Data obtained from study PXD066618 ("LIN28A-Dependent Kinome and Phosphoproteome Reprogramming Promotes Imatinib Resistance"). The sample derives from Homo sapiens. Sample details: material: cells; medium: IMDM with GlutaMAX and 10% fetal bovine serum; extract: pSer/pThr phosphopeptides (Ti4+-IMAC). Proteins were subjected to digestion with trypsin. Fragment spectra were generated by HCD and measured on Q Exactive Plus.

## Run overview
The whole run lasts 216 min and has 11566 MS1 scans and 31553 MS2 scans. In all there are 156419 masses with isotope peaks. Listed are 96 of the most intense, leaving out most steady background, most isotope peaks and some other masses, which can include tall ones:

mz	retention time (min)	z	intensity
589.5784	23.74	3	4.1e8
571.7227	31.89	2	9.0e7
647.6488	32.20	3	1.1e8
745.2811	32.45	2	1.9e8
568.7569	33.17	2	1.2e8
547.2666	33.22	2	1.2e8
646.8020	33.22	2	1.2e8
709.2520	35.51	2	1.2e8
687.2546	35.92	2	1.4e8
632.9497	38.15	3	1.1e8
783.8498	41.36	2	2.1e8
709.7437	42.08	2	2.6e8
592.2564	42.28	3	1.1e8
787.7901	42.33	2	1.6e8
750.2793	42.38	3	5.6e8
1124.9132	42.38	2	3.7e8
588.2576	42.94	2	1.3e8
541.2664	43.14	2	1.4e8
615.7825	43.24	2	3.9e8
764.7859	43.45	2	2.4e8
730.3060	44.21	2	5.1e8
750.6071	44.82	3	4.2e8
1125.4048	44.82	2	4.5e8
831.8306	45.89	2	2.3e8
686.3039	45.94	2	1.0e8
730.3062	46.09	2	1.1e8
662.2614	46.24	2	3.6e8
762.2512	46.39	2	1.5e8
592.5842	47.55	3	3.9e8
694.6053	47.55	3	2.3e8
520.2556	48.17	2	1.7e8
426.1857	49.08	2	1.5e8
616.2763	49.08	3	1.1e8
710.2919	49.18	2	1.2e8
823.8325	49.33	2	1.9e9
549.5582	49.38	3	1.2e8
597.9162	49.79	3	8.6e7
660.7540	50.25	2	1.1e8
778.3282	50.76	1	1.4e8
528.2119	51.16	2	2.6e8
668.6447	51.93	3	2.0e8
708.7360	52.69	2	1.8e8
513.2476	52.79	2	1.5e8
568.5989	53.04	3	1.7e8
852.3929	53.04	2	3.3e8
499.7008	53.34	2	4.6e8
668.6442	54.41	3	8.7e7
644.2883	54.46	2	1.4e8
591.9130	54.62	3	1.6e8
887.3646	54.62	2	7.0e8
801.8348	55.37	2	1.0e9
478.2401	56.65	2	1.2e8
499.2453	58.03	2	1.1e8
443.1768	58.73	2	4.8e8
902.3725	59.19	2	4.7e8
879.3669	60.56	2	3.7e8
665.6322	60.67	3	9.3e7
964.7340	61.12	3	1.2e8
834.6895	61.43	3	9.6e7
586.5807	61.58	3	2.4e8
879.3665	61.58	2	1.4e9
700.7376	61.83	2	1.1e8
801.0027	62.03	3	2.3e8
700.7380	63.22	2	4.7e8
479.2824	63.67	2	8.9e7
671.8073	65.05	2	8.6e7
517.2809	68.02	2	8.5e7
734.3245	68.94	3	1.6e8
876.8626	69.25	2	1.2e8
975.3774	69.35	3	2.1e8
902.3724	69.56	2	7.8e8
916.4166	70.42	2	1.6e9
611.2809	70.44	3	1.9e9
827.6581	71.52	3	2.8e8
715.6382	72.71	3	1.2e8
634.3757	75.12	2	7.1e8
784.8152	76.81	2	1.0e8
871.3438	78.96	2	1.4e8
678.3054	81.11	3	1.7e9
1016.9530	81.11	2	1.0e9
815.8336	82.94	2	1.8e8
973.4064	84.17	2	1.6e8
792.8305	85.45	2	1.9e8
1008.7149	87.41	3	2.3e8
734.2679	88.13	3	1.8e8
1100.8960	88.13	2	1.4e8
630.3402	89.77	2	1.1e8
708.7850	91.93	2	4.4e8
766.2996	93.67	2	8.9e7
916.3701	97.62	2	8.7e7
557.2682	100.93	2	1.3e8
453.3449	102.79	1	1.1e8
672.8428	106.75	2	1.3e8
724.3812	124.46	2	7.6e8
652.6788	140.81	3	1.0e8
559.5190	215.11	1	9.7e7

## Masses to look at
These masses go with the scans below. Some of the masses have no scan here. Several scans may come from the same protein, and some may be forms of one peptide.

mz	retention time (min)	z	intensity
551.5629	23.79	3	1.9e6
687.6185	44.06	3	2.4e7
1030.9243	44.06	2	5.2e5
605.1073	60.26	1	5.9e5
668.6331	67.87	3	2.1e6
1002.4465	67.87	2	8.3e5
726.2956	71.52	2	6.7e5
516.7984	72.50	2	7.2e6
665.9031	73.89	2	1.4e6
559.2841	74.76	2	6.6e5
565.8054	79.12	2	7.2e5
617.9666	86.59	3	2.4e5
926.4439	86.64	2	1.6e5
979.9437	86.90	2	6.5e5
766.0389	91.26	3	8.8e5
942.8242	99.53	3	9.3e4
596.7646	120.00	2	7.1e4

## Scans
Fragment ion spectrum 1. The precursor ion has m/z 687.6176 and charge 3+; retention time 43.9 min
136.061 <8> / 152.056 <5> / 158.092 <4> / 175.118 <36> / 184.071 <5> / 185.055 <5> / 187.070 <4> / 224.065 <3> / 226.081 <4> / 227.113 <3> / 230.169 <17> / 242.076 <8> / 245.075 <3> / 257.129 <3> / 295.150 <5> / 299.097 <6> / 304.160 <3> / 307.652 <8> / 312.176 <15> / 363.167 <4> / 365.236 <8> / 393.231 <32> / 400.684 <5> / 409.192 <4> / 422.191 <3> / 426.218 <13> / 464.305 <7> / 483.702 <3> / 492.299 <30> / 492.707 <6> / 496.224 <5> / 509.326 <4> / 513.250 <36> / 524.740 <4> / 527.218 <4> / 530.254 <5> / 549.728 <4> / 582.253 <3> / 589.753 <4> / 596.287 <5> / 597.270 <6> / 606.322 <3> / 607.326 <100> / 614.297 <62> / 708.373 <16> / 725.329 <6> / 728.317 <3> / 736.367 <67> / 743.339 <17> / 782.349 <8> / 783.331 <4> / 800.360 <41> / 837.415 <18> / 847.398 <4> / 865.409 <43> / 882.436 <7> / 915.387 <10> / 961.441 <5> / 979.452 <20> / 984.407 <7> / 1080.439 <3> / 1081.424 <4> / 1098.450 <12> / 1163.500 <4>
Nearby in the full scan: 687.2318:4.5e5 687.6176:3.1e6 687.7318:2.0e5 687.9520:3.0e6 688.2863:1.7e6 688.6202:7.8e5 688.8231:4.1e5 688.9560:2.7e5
Fragment annotation: 175.118 (y1 +R); 312.176 (y2 +H); 426.218 (y3 +N); 513.250 (y4 +S); 257.129 (y4(2+)); 614.297 (y5 +T); 307.652 (y5(2+)); 743.339 (y6 +E); 800.360 (y7 +G); 400.684 (y7(2+)); 915.387 (y8 +D); 393.231 (b1 +[TMT6plex]-Y); 492.299 (b2 +V); 607.326 (b3 +D); 736.367 (b4 +E); 865.409 (b5 +E); 979.452 (b6 +N); 158.092 (y1-NH3); 295.150 (y2-NH3); 409.192 (y3-NH3); 496.224 (y4-NH3); 596.287 (y5-H2O); 597.270 (y5-NH3); 725.329 (y6-H2O); 363.167 (y6-H2O(2+)); 782.349 (y7-H2O); 783.331 (y7-NH3); 984.407 (y9-H3PO4); 492.707 (y9-H3PO4(2+)); 1098.450 (y10-H3PO4); 549.728 (y10-H3PO4(2+)); 847.398 (b5-H2O); 961.441 (b6-H2O); 1163.500 (b8-H3PO4); 365.236 (a1); 464.305 (a2); 708.373 (a4); 837.415 (a5); 187.070 (int(GE)); 245.075 (int(DE)); 230.169 (cleaved tag)
Best hit: [TMT6plex]-YVDEENS[Phospho]DGETSNHR
Assignment confidence: confident, 99%
From: Protein KRI1 homolog (KRI1, Q8N9T8)

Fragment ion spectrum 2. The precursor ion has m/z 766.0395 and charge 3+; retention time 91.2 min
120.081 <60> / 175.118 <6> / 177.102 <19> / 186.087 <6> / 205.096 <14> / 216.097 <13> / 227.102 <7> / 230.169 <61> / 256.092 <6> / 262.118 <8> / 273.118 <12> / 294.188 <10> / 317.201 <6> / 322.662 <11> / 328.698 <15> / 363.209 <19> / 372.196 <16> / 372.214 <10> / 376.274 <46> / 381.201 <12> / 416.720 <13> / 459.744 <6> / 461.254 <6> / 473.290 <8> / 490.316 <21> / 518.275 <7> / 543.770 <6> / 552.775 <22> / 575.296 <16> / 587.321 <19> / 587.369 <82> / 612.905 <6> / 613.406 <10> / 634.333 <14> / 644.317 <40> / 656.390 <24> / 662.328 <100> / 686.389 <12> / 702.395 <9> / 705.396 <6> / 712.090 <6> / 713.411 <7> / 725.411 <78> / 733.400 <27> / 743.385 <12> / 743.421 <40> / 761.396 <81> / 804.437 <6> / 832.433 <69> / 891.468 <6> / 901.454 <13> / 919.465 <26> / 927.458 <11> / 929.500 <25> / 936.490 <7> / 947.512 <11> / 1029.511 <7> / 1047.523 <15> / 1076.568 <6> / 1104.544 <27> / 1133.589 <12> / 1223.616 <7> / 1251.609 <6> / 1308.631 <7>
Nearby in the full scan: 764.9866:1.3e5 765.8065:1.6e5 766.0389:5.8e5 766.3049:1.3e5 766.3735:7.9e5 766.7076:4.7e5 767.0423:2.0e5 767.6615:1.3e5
Fragment annotation: 376.274 (y1 +K[TMT6plex]); 490.316 (y2 +N); 587.369 (y3 +P); 294.188 (y3(2+)); 317.201 (b1 +[TMT6plex]-S); 461.254 (b3 +SG); 518.275 (b4 +G); 575.296 (b5 +G); 662.328 (b6 +S); 761.396 (b7 +V); 832.433 (b8 +A); 919.465 (b9 +S); 1047.523 (b10 +Q); 1104.544 (b11 +G); 1251.609 (b12 +F); 1308.631 (b13 +G); 473.290 (y2-NH3); 656.390 (y4-H3PO4); 328.698 (y4-H3PO4(2+)); 743.421 (y5-H3PO4); 372.214 (y5-H3PO4(2+)); 947.512 (y7-H3PO4); 644.317 (b6-H2O); 743.385 (b7-H2O); 901.454 (b9-H2O); 1029.511 (b10-H2O); 634.333 (a6); 733.400 (a7); 804.437 (a8); 891.468 (a9); 1223.616 (a12); 177.102 (int(GF-CO)); 186.087 (int(QG)); 205.096 (int(GF)); 216.097 (int(SQ)); 262.118 (int(GFG)); 273.118 (int(SQG)); 120.081 (imm. F); 230.169 (cleaved tag)
Best hit: [TMT6plex]-SSGGGSVASQGFGFSS[Phospho]PNK[TMT6plex]
Assignment confidence: confident, 99%
From: Nuclear pore complex protein Nup214 (NUP214, P35658)

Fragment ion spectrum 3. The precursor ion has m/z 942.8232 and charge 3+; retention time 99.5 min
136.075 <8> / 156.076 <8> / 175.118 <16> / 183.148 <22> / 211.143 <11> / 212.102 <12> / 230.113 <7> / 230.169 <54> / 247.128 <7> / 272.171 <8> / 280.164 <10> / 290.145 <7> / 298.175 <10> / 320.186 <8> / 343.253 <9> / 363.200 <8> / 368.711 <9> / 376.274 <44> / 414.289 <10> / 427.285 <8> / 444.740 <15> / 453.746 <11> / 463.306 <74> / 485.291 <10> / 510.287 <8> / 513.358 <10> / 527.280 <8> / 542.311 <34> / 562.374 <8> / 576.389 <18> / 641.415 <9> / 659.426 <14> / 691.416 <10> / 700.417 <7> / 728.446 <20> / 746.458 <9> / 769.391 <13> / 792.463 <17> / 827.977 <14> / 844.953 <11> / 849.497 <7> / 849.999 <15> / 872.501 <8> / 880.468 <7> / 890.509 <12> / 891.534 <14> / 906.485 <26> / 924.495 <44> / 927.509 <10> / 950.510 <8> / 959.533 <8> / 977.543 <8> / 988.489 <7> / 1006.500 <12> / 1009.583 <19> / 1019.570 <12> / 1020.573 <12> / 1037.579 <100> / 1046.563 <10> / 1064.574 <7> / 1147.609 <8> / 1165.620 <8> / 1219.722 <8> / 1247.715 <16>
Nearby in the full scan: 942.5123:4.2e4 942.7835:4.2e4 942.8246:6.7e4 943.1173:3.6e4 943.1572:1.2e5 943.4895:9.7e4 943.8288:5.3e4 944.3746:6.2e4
Fragment annotation: 376.274 (y1 +K[TMT6plex]); 463.306 (y2 +S); 576.389 (y3 +L); 988.489 (y7); 485.291 (b3 +[TMT6plex]-GPT); 542.311 (b4 +G); 924.495 (b8); 1037.579 (b9 +L); 1247.715 (b11 +PL); 659.426 (y4-H3PO4); 746.458 (y5-H3PO4); 890.509 (y7-H3PO4); 977.543 (y8-H3PO4); 1064.574 (y9-H3PO4); 1165.620 (y10-H3PO4); 906.485 (b8-H2O); 1019.570 (b9-H2O); 1009.583 (a9); 1219.722 (a11); 183.148 (int(LP-CO)); 211.143 (int(LP)); 212.102 (int(TQ-H2O)); 230.113 (int(TQ)); 280.164 (int(PLS-H2O)); 298.175 (int(PLS)); 527.280 (int(PLSTQ)); 230.169 (cleaved tag); 1020.573 (b9-H2O iso1)
Best hit: [TMT6plex]-GPTGPPSTLPLSTQTSSGSST[Phospho]LSK[TMT6plex]
Assignment confidence: fairly confident, 85%
Alternative assignments: [TMT6plex]-GPTGPPSTLPLSTQTSSGSS[Phospho]TLSK[TMT6plex], doubtful, 10%
From: Arf-GAP with SH3 domain, ANK repeat and PH domain-containing protein 1 (ASAP1, Q9ULH1)

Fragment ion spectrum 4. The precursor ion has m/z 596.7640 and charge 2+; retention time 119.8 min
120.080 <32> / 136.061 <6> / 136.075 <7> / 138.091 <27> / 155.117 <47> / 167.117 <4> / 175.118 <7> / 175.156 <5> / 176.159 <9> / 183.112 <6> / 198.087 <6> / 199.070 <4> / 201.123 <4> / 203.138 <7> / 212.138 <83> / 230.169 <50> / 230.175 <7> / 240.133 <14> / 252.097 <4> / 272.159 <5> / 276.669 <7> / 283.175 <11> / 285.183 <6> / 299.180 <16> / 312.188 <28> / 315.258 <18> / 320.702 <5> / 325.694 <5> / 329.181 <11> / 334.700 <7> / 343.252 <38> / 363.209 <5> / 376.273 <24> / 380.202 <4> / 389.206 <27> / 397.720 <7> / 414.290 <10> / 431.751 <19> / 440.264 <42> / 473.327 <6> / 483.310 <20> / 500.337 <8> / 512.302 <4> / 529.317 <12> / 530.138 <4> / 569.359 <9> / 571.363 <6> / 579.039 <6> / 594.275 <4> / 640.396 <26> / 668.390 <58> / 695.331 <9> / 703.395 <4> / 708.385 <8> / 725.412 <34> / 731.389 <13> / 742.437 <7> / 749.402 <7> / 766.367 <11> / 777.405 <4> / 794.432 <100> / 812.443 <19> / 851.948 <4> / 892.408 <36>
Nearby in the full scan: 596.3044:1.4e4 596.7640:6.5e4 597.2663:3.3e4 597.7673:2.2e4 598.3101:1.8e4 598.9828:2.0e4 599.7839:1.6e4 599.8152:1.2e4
Fragment annotation: 203.138 (y2 +IA); 343.252 (b1 +[TMT6plex]-I); 414.290 (b2 +A); 695.331 (b4 +S[Phospho]N); 766.367 (b5 +A); 272.159 (y3-H3PO4); 329.181 (y4-H3PO4); 483.310 (b3-H3PO4); 668.390 (b5-H3PO4); 725.412 (b6-H3PO4); 892.408 (b7-H3PO4); 315.258 (a1); 230.169 (cleaved tag)
Best hit: [TMT6plex]-IAS[Phospho]NAGS[Phospho]IA
Assignment confidence: confident, 99%
From: Large ribosomal subunit protein uL14 (RPL23, P62829)

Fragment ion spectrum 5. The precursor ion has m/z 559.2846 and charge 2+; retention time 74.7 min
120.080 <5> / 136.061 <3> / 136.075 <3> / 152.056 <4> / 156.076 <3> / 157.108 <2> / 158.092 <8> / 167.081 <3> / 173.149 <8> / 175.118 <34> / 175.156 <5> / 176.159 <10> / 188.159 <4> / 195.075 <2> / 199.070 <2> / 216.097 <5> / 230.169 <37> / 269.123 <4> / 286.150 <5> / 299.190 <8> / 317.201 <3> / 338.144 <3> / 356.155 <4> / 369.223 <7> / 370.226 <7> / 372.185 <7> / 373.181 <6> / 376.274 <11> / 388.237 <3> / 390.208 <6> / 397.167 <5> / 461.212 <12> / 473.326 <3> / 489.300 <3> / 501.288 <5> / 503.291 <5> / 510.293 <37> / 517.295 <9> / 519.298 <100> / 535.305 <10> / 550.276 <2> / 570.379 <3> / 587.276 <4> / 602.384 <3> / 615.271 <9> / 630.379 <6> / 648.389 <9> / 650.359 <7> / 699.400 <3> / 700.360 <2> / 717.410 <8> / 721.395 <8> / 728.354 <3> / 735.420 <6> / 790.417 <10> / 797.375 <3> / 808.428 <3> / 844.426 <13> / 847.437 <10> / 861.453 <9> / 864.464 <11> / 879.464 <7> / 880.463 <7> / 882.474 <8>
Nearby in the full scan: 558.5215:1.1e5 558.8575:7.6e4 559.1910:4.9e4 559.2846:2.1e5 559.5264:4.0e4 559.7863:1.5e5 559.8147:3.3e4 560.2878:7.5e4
Fragment annotation: 175.118 (y1 +R); 390.208 (y3 +SQ); 503.291 (y4 +L); 650.359 (y5 +F); 721.395 (y6 +A); 397.167 (b1 +[TMT6plex]-S[Phospho]); 615.271 (b3 +AF); 728.354 (b4 +L); 157.108 (y1-H2O); 158.092 (y1-NH3); 286.150 (y2-NH3); 373.181 (y3-NH3); 370.226 (b2-H3PO4); 517.295 (b3-H3PO4); 630.379 (b4-H3PO4); 717.410 (b5-H3PO4); 797.375 (b5-H2O); 587.276 (a3); 700.360 (a4); 510.293 (prec-H3PO4(2+)); 550.276 (prec-H2O(2+)); 120.080 (imm. F); 230.169 (cleaved tag)
Best hit: [TMT6plex]-S[Phospho]AFLSQR
Assignment confidence: confident, 99%
From: Nuclear pore complex protein Nup214 (NUP214, P35658)

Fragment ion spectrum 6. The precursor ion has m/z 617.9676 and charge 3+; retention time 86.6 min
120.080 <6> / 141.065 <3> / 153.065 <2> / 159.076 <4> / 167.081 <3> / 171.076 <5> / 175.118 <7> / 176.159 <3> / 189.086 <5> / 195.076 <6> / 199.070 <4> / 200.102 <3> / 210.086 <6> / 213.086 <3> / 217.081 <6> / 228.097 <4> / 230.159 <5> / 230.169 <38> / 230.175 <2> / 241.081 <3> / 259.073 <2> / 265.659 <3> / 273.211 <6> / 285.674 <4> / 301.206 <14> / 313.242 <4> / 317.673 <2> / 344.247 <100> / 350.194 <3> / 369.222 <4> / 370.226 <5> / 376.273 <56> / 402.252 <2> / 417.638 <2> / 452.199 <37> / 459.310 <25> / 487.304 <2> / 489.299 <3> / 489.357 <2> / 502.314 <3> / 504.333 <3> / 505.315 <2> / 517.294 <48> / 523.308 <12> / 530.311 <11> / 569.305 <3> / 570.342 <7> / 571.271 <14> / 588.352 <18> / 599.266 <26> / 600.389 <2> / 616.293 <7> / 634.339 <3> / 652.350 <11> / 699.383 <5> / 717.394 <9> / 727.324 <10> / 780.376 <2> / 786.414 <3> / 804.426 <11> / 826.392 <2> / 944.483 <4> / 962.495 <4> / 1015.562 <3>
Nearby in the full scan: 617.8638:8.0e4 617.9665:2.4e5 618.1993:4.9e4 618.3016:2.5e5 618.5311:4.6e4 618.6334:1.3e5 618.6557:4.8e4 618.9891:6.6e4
Fragment annotation: 376.273 (y1 +K[TMT6plex]); 523.308 (y2 +M[Oxidation]); 652.350 (y3 +E); 301.206 (b1 +[TMT6plex]-A); 452.199 (b2 +C[Trioxidation]); 599.266 (b3 +F); 727.324 (b4 +Q); 826.392 (b5 +V); 459.310 (y2-CH4SO); 588.352 (y3-CH4SO); 634.339 (y3-H2O); 317.673 (y3-H2O(2+)); 717.394 (y4-CH4SO); 804.426 (y5-CH4SO); 962.495 (y7-CH4SO); 273.211 (a1); 571.271 (a3); 120.080 (imm. F); 230.169 (cleaved tag)
Best hit: [TMT6plex]-AC[Trioxidation]FQVGTSEEM[Oxidation]K[TMT6plex]
Assignment confidence: fairly confident, 90%
From: Nuclear pore complex protein Nup214 (NUP214, P35658)

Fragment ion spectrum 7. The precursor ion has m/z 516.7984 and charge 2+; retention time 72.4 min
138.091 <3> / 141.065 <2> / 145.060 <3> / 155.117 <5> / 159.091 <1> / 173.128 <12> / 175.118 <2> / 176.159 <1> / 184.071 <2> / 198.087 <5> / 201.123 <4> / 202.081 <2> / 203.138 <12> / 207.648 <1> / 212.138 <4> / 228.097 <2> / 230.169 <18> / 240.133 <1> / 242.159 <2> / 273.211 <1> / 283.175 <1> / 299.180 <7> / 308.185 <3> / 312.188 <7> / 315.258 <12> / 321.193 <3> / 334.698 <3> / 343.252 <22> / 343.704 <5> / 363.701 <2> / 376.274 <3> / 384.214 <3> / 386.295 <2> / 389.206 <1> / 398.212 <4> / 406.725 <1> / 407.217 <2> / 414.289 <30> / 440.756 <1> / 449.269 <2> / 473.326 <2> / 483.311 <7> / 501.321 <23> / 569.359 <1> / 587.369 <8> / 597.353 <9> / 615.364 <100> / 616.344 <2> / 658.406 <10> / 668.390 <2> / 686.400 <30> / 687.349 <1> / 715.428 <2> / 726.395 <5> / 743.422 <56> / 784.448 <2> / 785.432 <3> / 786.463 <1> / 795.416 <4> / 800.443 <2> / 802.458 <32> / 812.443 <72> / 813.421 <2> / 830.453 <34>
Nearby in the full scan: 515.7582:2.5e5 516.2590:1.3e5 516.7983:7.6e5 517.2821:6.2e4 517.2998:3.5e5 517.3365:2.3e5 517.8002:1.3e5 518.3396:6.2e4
Relative to scan 4, this peptide measures about 159.93 Da lighter. Recurring here: that scan's b1, b2 and y2.
Fragment annotation: 203.138 (y2 +IA); 343.252 (b1 +[TMT6plex]-I); 414.289 (b2 +A); 501.321 (b3 +S); 615.364 (b4 +N); 686.400 (b5 +A); 743.422 (b6 +G); 830.453 (b7 +S); 483.311 (b3-H2O); 597.353 (b4-H2O); 668.390 (b5-H2O); 726.395 (b6-NH3); 812.443 (b7-H2O); 813.421 (b7-NH3); 315.258 (a1); 386.295 (a2); 473.326 (a3); 587.369 (a4); 658.406 (a5); 715.428 (a6); 802.458 (a7); 145.060 (int(GS)); 173.128 (int(SI-CO)); 184.071 (int(SN-H2O)); 201.123 (int(SI)); 202.081 (int(SN)); 230.169 (cleaved tag)
Best hit: [TMT6plex]-IASNAGSIA
Assignment confidence: confident, 99%
From: Large ribosomal subunit protein uL14 (RPL23, P62829)

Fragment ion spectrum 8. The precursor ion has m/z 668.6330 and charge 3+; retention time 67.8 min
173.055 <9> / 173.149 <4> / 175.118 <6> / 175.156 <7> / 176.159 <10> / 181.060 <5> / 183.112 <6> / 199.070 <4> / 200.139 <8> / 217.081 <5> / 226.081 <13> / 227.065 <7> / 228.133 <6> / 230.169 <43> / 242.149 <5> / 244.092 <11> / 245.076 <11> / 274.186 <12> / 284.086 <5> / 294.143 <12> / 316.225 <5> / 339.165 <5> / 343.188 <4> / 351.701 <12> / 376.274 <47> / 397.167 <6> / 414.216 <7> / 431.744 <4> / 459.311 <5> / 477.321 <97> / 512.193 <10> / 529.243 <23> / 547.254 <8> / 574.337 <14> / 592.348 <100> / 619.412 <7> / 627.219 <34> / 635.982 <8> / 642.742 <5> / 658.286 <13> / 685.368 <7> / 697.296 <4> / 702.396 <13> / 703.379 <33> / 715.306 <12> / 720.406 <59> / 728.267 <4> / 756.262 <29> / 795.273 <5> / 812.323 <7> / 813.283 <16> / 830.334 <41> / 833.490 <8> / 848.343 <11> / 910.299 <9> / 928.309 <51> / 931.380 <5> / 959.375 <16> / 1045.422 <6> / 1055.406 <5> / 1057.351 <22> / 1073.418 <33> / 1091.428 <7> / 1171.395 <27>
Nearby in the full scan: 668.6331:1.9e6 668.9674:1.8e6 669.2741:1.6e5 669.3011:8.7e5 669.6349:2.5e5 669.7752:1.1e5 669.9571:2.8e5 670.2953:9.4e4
Fragment annotation: 376.274 (y1 +K[TMT6plex]); 477.321 (y2 +T); 592.348 (y3 +D); 720.406 (y4 +Q); 833.490 (y5 +L); 397.167 (b1 +[TMT6plex]-S[Phospho]); 512.193 (b2 +D); 627.219 (b3 +D); 756.262 (b4 +E); 813.283 (b5 +G); 928.309 (b6 +D); 1057.351 (b7 +E); 1171.395 (b8 +N); 459.311 (y2-H2O); 574.337 (y3-H2O); 702.396 (y4-H2O); 703.379 (y4-NH3); 351.701 (y4-H2O(2+)); 414.216 (b2-H3PO4); 529.243 (b3-H3PO4); 658.286 (b4-H3PO4); 715.306 (b5-H3PO4); 795.273 (b5-H2O); 830.334 (b6-H3PO4); 910.299 (b6-H2O); 959.375 (b7-H3PO4); 1073.418 (b8-H3PO4); 728.267 (a4); 173.055 (int(GD)); 199.070 (int(DT-H2O)); 200.139 (int(NL-CO)); 217.081 (int(DT)); 226.081 (int(EN-H2O)); 227.065 (int(DE-H2O)); 228.133 (int(NL)); 242.149 (int(LQ)); 244.092 (int(EN)); 245.076 (int(DE)); 230.169 (cleaved tag)
Best hit: [TMT6plex]-S[Phospho]DDEGDENLQDTK[TMT6plex]
Assignment confidence: confident, 99%
From: Transcription factor 4 (TCF4, P15884)

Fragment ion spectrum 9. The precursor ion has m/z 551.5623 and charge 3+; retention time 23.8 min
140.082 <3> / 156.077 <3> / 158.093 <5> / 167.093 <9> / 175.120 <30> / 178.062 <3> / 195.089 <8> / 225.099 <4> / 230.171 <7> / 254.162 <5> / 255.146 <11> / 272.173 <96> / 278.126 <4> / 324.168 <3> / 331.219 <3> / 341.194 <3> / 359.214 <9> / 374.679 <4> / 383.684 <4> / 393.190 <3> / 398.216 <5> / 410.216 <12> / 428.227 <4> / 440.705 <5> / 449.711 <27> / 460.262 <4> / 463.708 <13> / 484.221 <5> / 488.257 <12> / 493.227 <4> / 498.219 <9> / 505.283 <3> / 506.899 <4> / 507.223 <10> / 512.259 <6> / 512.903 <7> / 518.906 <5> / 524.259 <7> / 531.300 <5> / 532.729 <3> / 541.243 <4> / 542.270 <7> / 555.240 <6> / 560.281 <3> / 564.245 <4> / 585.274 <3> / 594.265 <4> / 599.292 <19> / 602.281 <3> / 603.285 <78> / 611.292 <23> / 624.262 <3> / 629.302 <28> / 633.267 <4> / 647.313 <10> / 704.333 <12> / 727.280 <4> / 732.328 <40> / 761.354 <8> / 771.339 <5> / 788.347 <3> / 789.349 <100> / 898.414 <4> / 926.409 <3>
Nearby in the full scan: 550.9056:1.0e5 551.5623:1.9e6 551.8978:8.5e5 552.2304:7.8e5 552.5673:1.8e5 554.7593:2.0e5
Fragment annotation: nothing assigned
Best hit: no reliable match

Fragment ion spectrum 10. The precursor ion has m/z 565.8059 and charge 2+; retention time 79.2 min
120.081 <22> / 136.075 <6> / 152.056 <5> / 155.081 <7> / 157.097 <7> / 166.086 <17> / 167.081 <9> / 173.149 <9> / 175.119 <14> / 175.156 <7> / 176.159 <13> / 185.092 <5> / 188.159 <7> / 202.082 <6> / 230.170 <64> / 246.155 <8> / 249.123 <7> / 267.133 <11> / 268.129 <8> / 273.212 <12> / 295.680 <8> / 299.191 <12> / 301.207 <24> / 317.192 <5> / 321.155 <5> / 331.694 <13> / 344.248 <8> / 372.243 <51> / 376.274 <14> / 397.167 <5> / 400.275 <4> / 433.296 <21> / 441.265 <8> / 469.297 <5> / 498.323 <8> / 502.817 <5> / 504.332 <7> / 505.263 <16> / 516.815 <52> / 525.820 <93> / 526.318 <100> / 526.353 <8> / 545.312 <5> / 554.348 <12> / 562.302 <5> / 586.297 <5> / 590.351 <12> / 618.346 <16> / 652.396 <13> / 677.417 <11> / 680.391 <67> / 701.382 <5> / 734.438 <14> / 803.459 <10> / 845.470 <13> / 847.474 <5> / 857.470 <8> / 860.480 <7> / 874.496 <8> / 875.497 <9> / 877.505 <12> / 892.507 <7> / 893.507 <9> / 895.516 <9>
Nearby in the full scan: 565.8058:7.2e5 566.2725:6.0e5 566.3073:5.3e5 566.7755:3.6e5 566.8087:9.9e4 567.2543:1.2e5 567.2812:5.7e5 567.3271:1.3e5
Fragment annotation: 166.086 (y1 +F); 267.133 (y2 +T); 301.207 (b1 +[TMT6plex]-A); 372.243 (b2 +A); 469.297 (b3 +P); 526.318 (b4 +G); 680.391 (b6 +PG); 249.123 (y2-H2O); 273.212 (a1); 344.248 (a2); 498.323 (a4); 652.396 (a6); 120.081 (imm. F); 230.170 (cleaved tag)
Best hit: [TMT6plex]-AAPGPGPSTF
Assignment confidence: confident, 99%
From: Nuclear pore complex protein Nup214 (NUP214, P35658)

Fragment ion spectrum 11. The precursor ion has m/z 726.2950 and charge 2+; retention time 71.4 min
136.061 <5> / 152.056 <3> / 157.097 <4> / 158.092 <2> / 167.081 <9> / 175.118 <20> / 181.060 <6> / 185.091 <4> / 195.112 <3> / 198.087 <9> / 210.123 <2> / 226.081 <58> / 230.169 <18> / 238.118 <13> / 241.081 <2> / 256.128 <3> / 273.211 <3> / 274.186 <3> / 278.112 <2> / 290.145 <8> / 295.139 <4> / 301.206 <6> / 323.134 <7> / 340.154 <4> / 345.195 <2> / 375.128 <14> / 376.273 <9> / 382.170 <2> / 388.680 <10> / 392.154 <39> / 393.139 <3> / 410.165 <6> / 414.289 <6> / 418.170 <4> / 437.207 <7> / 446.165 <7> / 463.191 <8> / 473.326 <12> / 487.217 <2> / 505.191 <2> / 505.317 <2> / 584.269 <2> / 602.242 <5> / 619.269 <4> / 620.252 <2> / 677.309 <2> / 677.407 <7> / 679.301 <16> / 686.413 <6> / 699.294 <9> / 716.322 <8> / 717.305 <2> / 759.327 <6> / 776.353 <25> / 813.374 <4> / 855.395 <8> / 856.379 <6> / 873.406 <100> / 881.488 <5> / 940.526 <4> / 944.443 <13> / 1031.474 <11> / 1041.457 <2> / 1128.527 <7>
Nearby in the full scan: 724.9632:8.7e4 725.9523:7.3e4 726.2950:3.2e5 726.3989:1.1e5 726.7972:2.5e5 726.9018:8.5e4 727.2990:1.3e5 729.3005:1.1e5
Fragment annotation: 175.118 (y1 +R); 290.145 (y2 +D); 679.301 (y5 +PYE); 776.353 (y6 +P); 388.680 (y6(2+)); 873.406 (y7 +P); 437.207 (y7(2+)); 944.443 (y8 +A); 1031.474 (y9 +S); 1128.527 (y10 +P); 158.092 (y1-NH3); 759.327 (y6-NH3); 855.395 (y7-H2O); 856.379 (y7-NH3); 226.081 (b2-H3PO4); 323.134 (b3-H3PO4); 410.165 (b4-H3PO4); 677.309 (prec-H3PO4(2+)); 157.097 (int(PS-CO)); 167.081 (int(PS-H2O)); 185.091 (int(PS)); 195.112 (int(PP)); 238.118 (int(PSA-H2O)); 256.128 (int(PSA)); 487.217 (int(PPYE)); 505.191 (int(PYED)); 584.269 (int(PPPYE)); 602.242 (int(PPYED)); 699.294 (int(PPPYED))
Best hit: [Acetyl]-S[Phospho]NPSAPPPYEDR
Assignment confidence: confident, 99%
From: Protein lifeguard 3 (TMBIM1, Q969X1)

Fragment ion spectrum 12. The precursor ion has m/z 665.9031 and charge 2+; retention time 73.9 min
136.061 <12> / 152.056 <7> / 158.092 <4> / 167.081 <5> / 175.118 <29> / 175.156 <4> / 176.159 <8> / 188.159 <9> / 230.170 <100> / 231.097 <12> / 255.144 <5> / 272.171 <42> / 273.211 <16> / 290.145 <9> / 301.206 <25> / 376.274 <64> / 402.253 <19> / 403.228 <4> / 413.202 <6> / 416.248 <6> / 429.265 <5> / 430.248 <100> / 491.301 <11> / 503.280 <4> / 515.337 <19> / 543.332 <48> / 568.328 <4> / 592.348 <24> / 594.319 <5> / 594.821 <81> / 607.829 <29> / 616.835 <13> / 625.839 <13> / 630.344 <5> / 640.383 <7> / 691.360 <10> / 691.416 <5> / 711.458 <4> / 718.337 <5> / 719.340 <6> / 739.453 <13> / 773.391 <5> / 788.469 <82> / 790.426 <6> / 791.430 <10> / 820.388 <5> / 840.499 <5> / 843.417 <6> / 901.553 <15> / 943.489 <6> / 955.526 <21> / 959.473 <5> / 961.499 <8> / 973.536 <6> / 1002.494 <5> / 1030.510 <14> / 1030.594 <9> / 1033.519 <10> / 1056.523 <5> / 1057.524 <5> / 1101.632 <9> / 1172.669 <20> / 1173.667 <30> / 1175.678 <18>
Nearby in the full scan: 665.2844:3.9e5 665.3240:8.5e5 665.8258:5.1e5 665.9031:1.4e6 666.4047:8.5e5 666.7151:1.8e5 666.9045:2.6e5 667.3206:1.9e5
Fragment annotation: 376.274 (y1 +K[TMT6plex]); 491.301 (y2 +D); 592.348 (y3 +T); 691.416 (y4 +V); 788.469 (y5 +P); 901.553 (y6 +L); 1030.594 (y7 +E); 301.206 (b1 +[TMT6plex]-A); 430.248 (b2 +E); 543.332 (b3 +L); 640.383 (b4 +P); 739.453 (b5 +V); 840.499 (b6 +T); 955.526 (b7 +D); 273.211 (a1); 402.253 (a2); 515.337 (a3); 711.458 (a5); 413.202 (int(PVTD)); 230.170 (cleaved tag)
Best hit: [TMT6plex]-AELPVTDK[TMT6plex]
Assignment confidence: confident, 99%
From: Nuclear pore complex protein Nup214 (NUP214, P35658)

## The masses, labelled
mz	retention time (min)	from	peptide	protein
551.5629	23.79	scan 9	unlabelled	-
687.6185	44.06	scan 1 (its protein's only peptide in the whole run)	[TMT6plex]-YVDEENS[Phospho]DGETSNHR	KRI1 (rests on one peptide)
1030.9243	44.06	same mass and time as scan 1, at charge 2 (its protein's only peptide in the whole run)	[TMT6plex]-YVDEENS[Phospho]DGETSNHR	KRI1 (rests on one peptide)
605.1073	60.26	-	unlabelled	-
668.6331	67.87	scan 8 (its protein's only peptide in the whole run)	[TMT6plex]-S[Phospho]DDEGDENLQDTK[TMT6plex]	TCF4 (rests on one peptide)
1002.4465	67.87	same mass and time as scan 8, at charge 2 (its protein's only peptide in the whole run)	[TMT6plex]-S[Phospho]DDEGDENLQDTK[TMT6plex]	TCF4 (rests on one peptide)
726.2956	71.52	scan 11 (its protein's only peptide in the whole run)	[Acetyl]-S[Phospho]NPSAPPPYEDR	TMBIM1 (rests on one peptide)
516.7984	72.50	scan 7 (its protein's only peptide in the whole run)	[TMT6plex]-IASNAGSIA	RPL23 (rests on one peptide)
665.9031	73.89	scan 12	[TMT6plex]-AELPVTDK[TMT6plex]	NUP214
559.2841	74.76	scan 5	[TMT6plex]-S[Phospho]AFLSQR	NUP214
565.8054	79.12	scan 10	[TMT6plex]-AAPGPGPSTF	NUP214
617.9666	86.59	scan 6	[TMT6plex]-AC[Trioxidation]FQVGTSEEM[Oxidation]K[TMT6plex]	NUP214
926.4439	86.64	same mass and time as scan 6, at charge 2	[TMT6plex]-AC[Trioxidation]FQVGTSEEM[Oxidation]K[TMT6plex]	NUP214
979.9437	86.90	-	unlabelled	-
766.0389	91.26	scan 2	[TMT6plex]-SSGGGSVASQGFGFSS[Phospho]PNK[TMT6plex]	NUP214
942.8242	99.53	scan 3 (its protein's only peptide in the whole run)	[TMT6plex]-GPTGPPSTLPLSTQTSSGSST[Phospho]LSK[TMT6plex] (site uncertain)	ASAP1 (rests on one peptide)
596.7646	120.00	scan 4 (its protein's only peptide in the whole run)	[TMT6plex]-IAS[Phospho]NAGS[Phospho]IA	RPL23 (rests on one peptide)

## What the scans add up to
- Scans 2, 5, 6, 10 and 12: 5 peptides of Nuclear pore complex protein Nup214 (NUP214, P35658). These scans cover residues 349-356, 511-520, 727-738, 970-976 and 1948-1966 of its 2090 residues.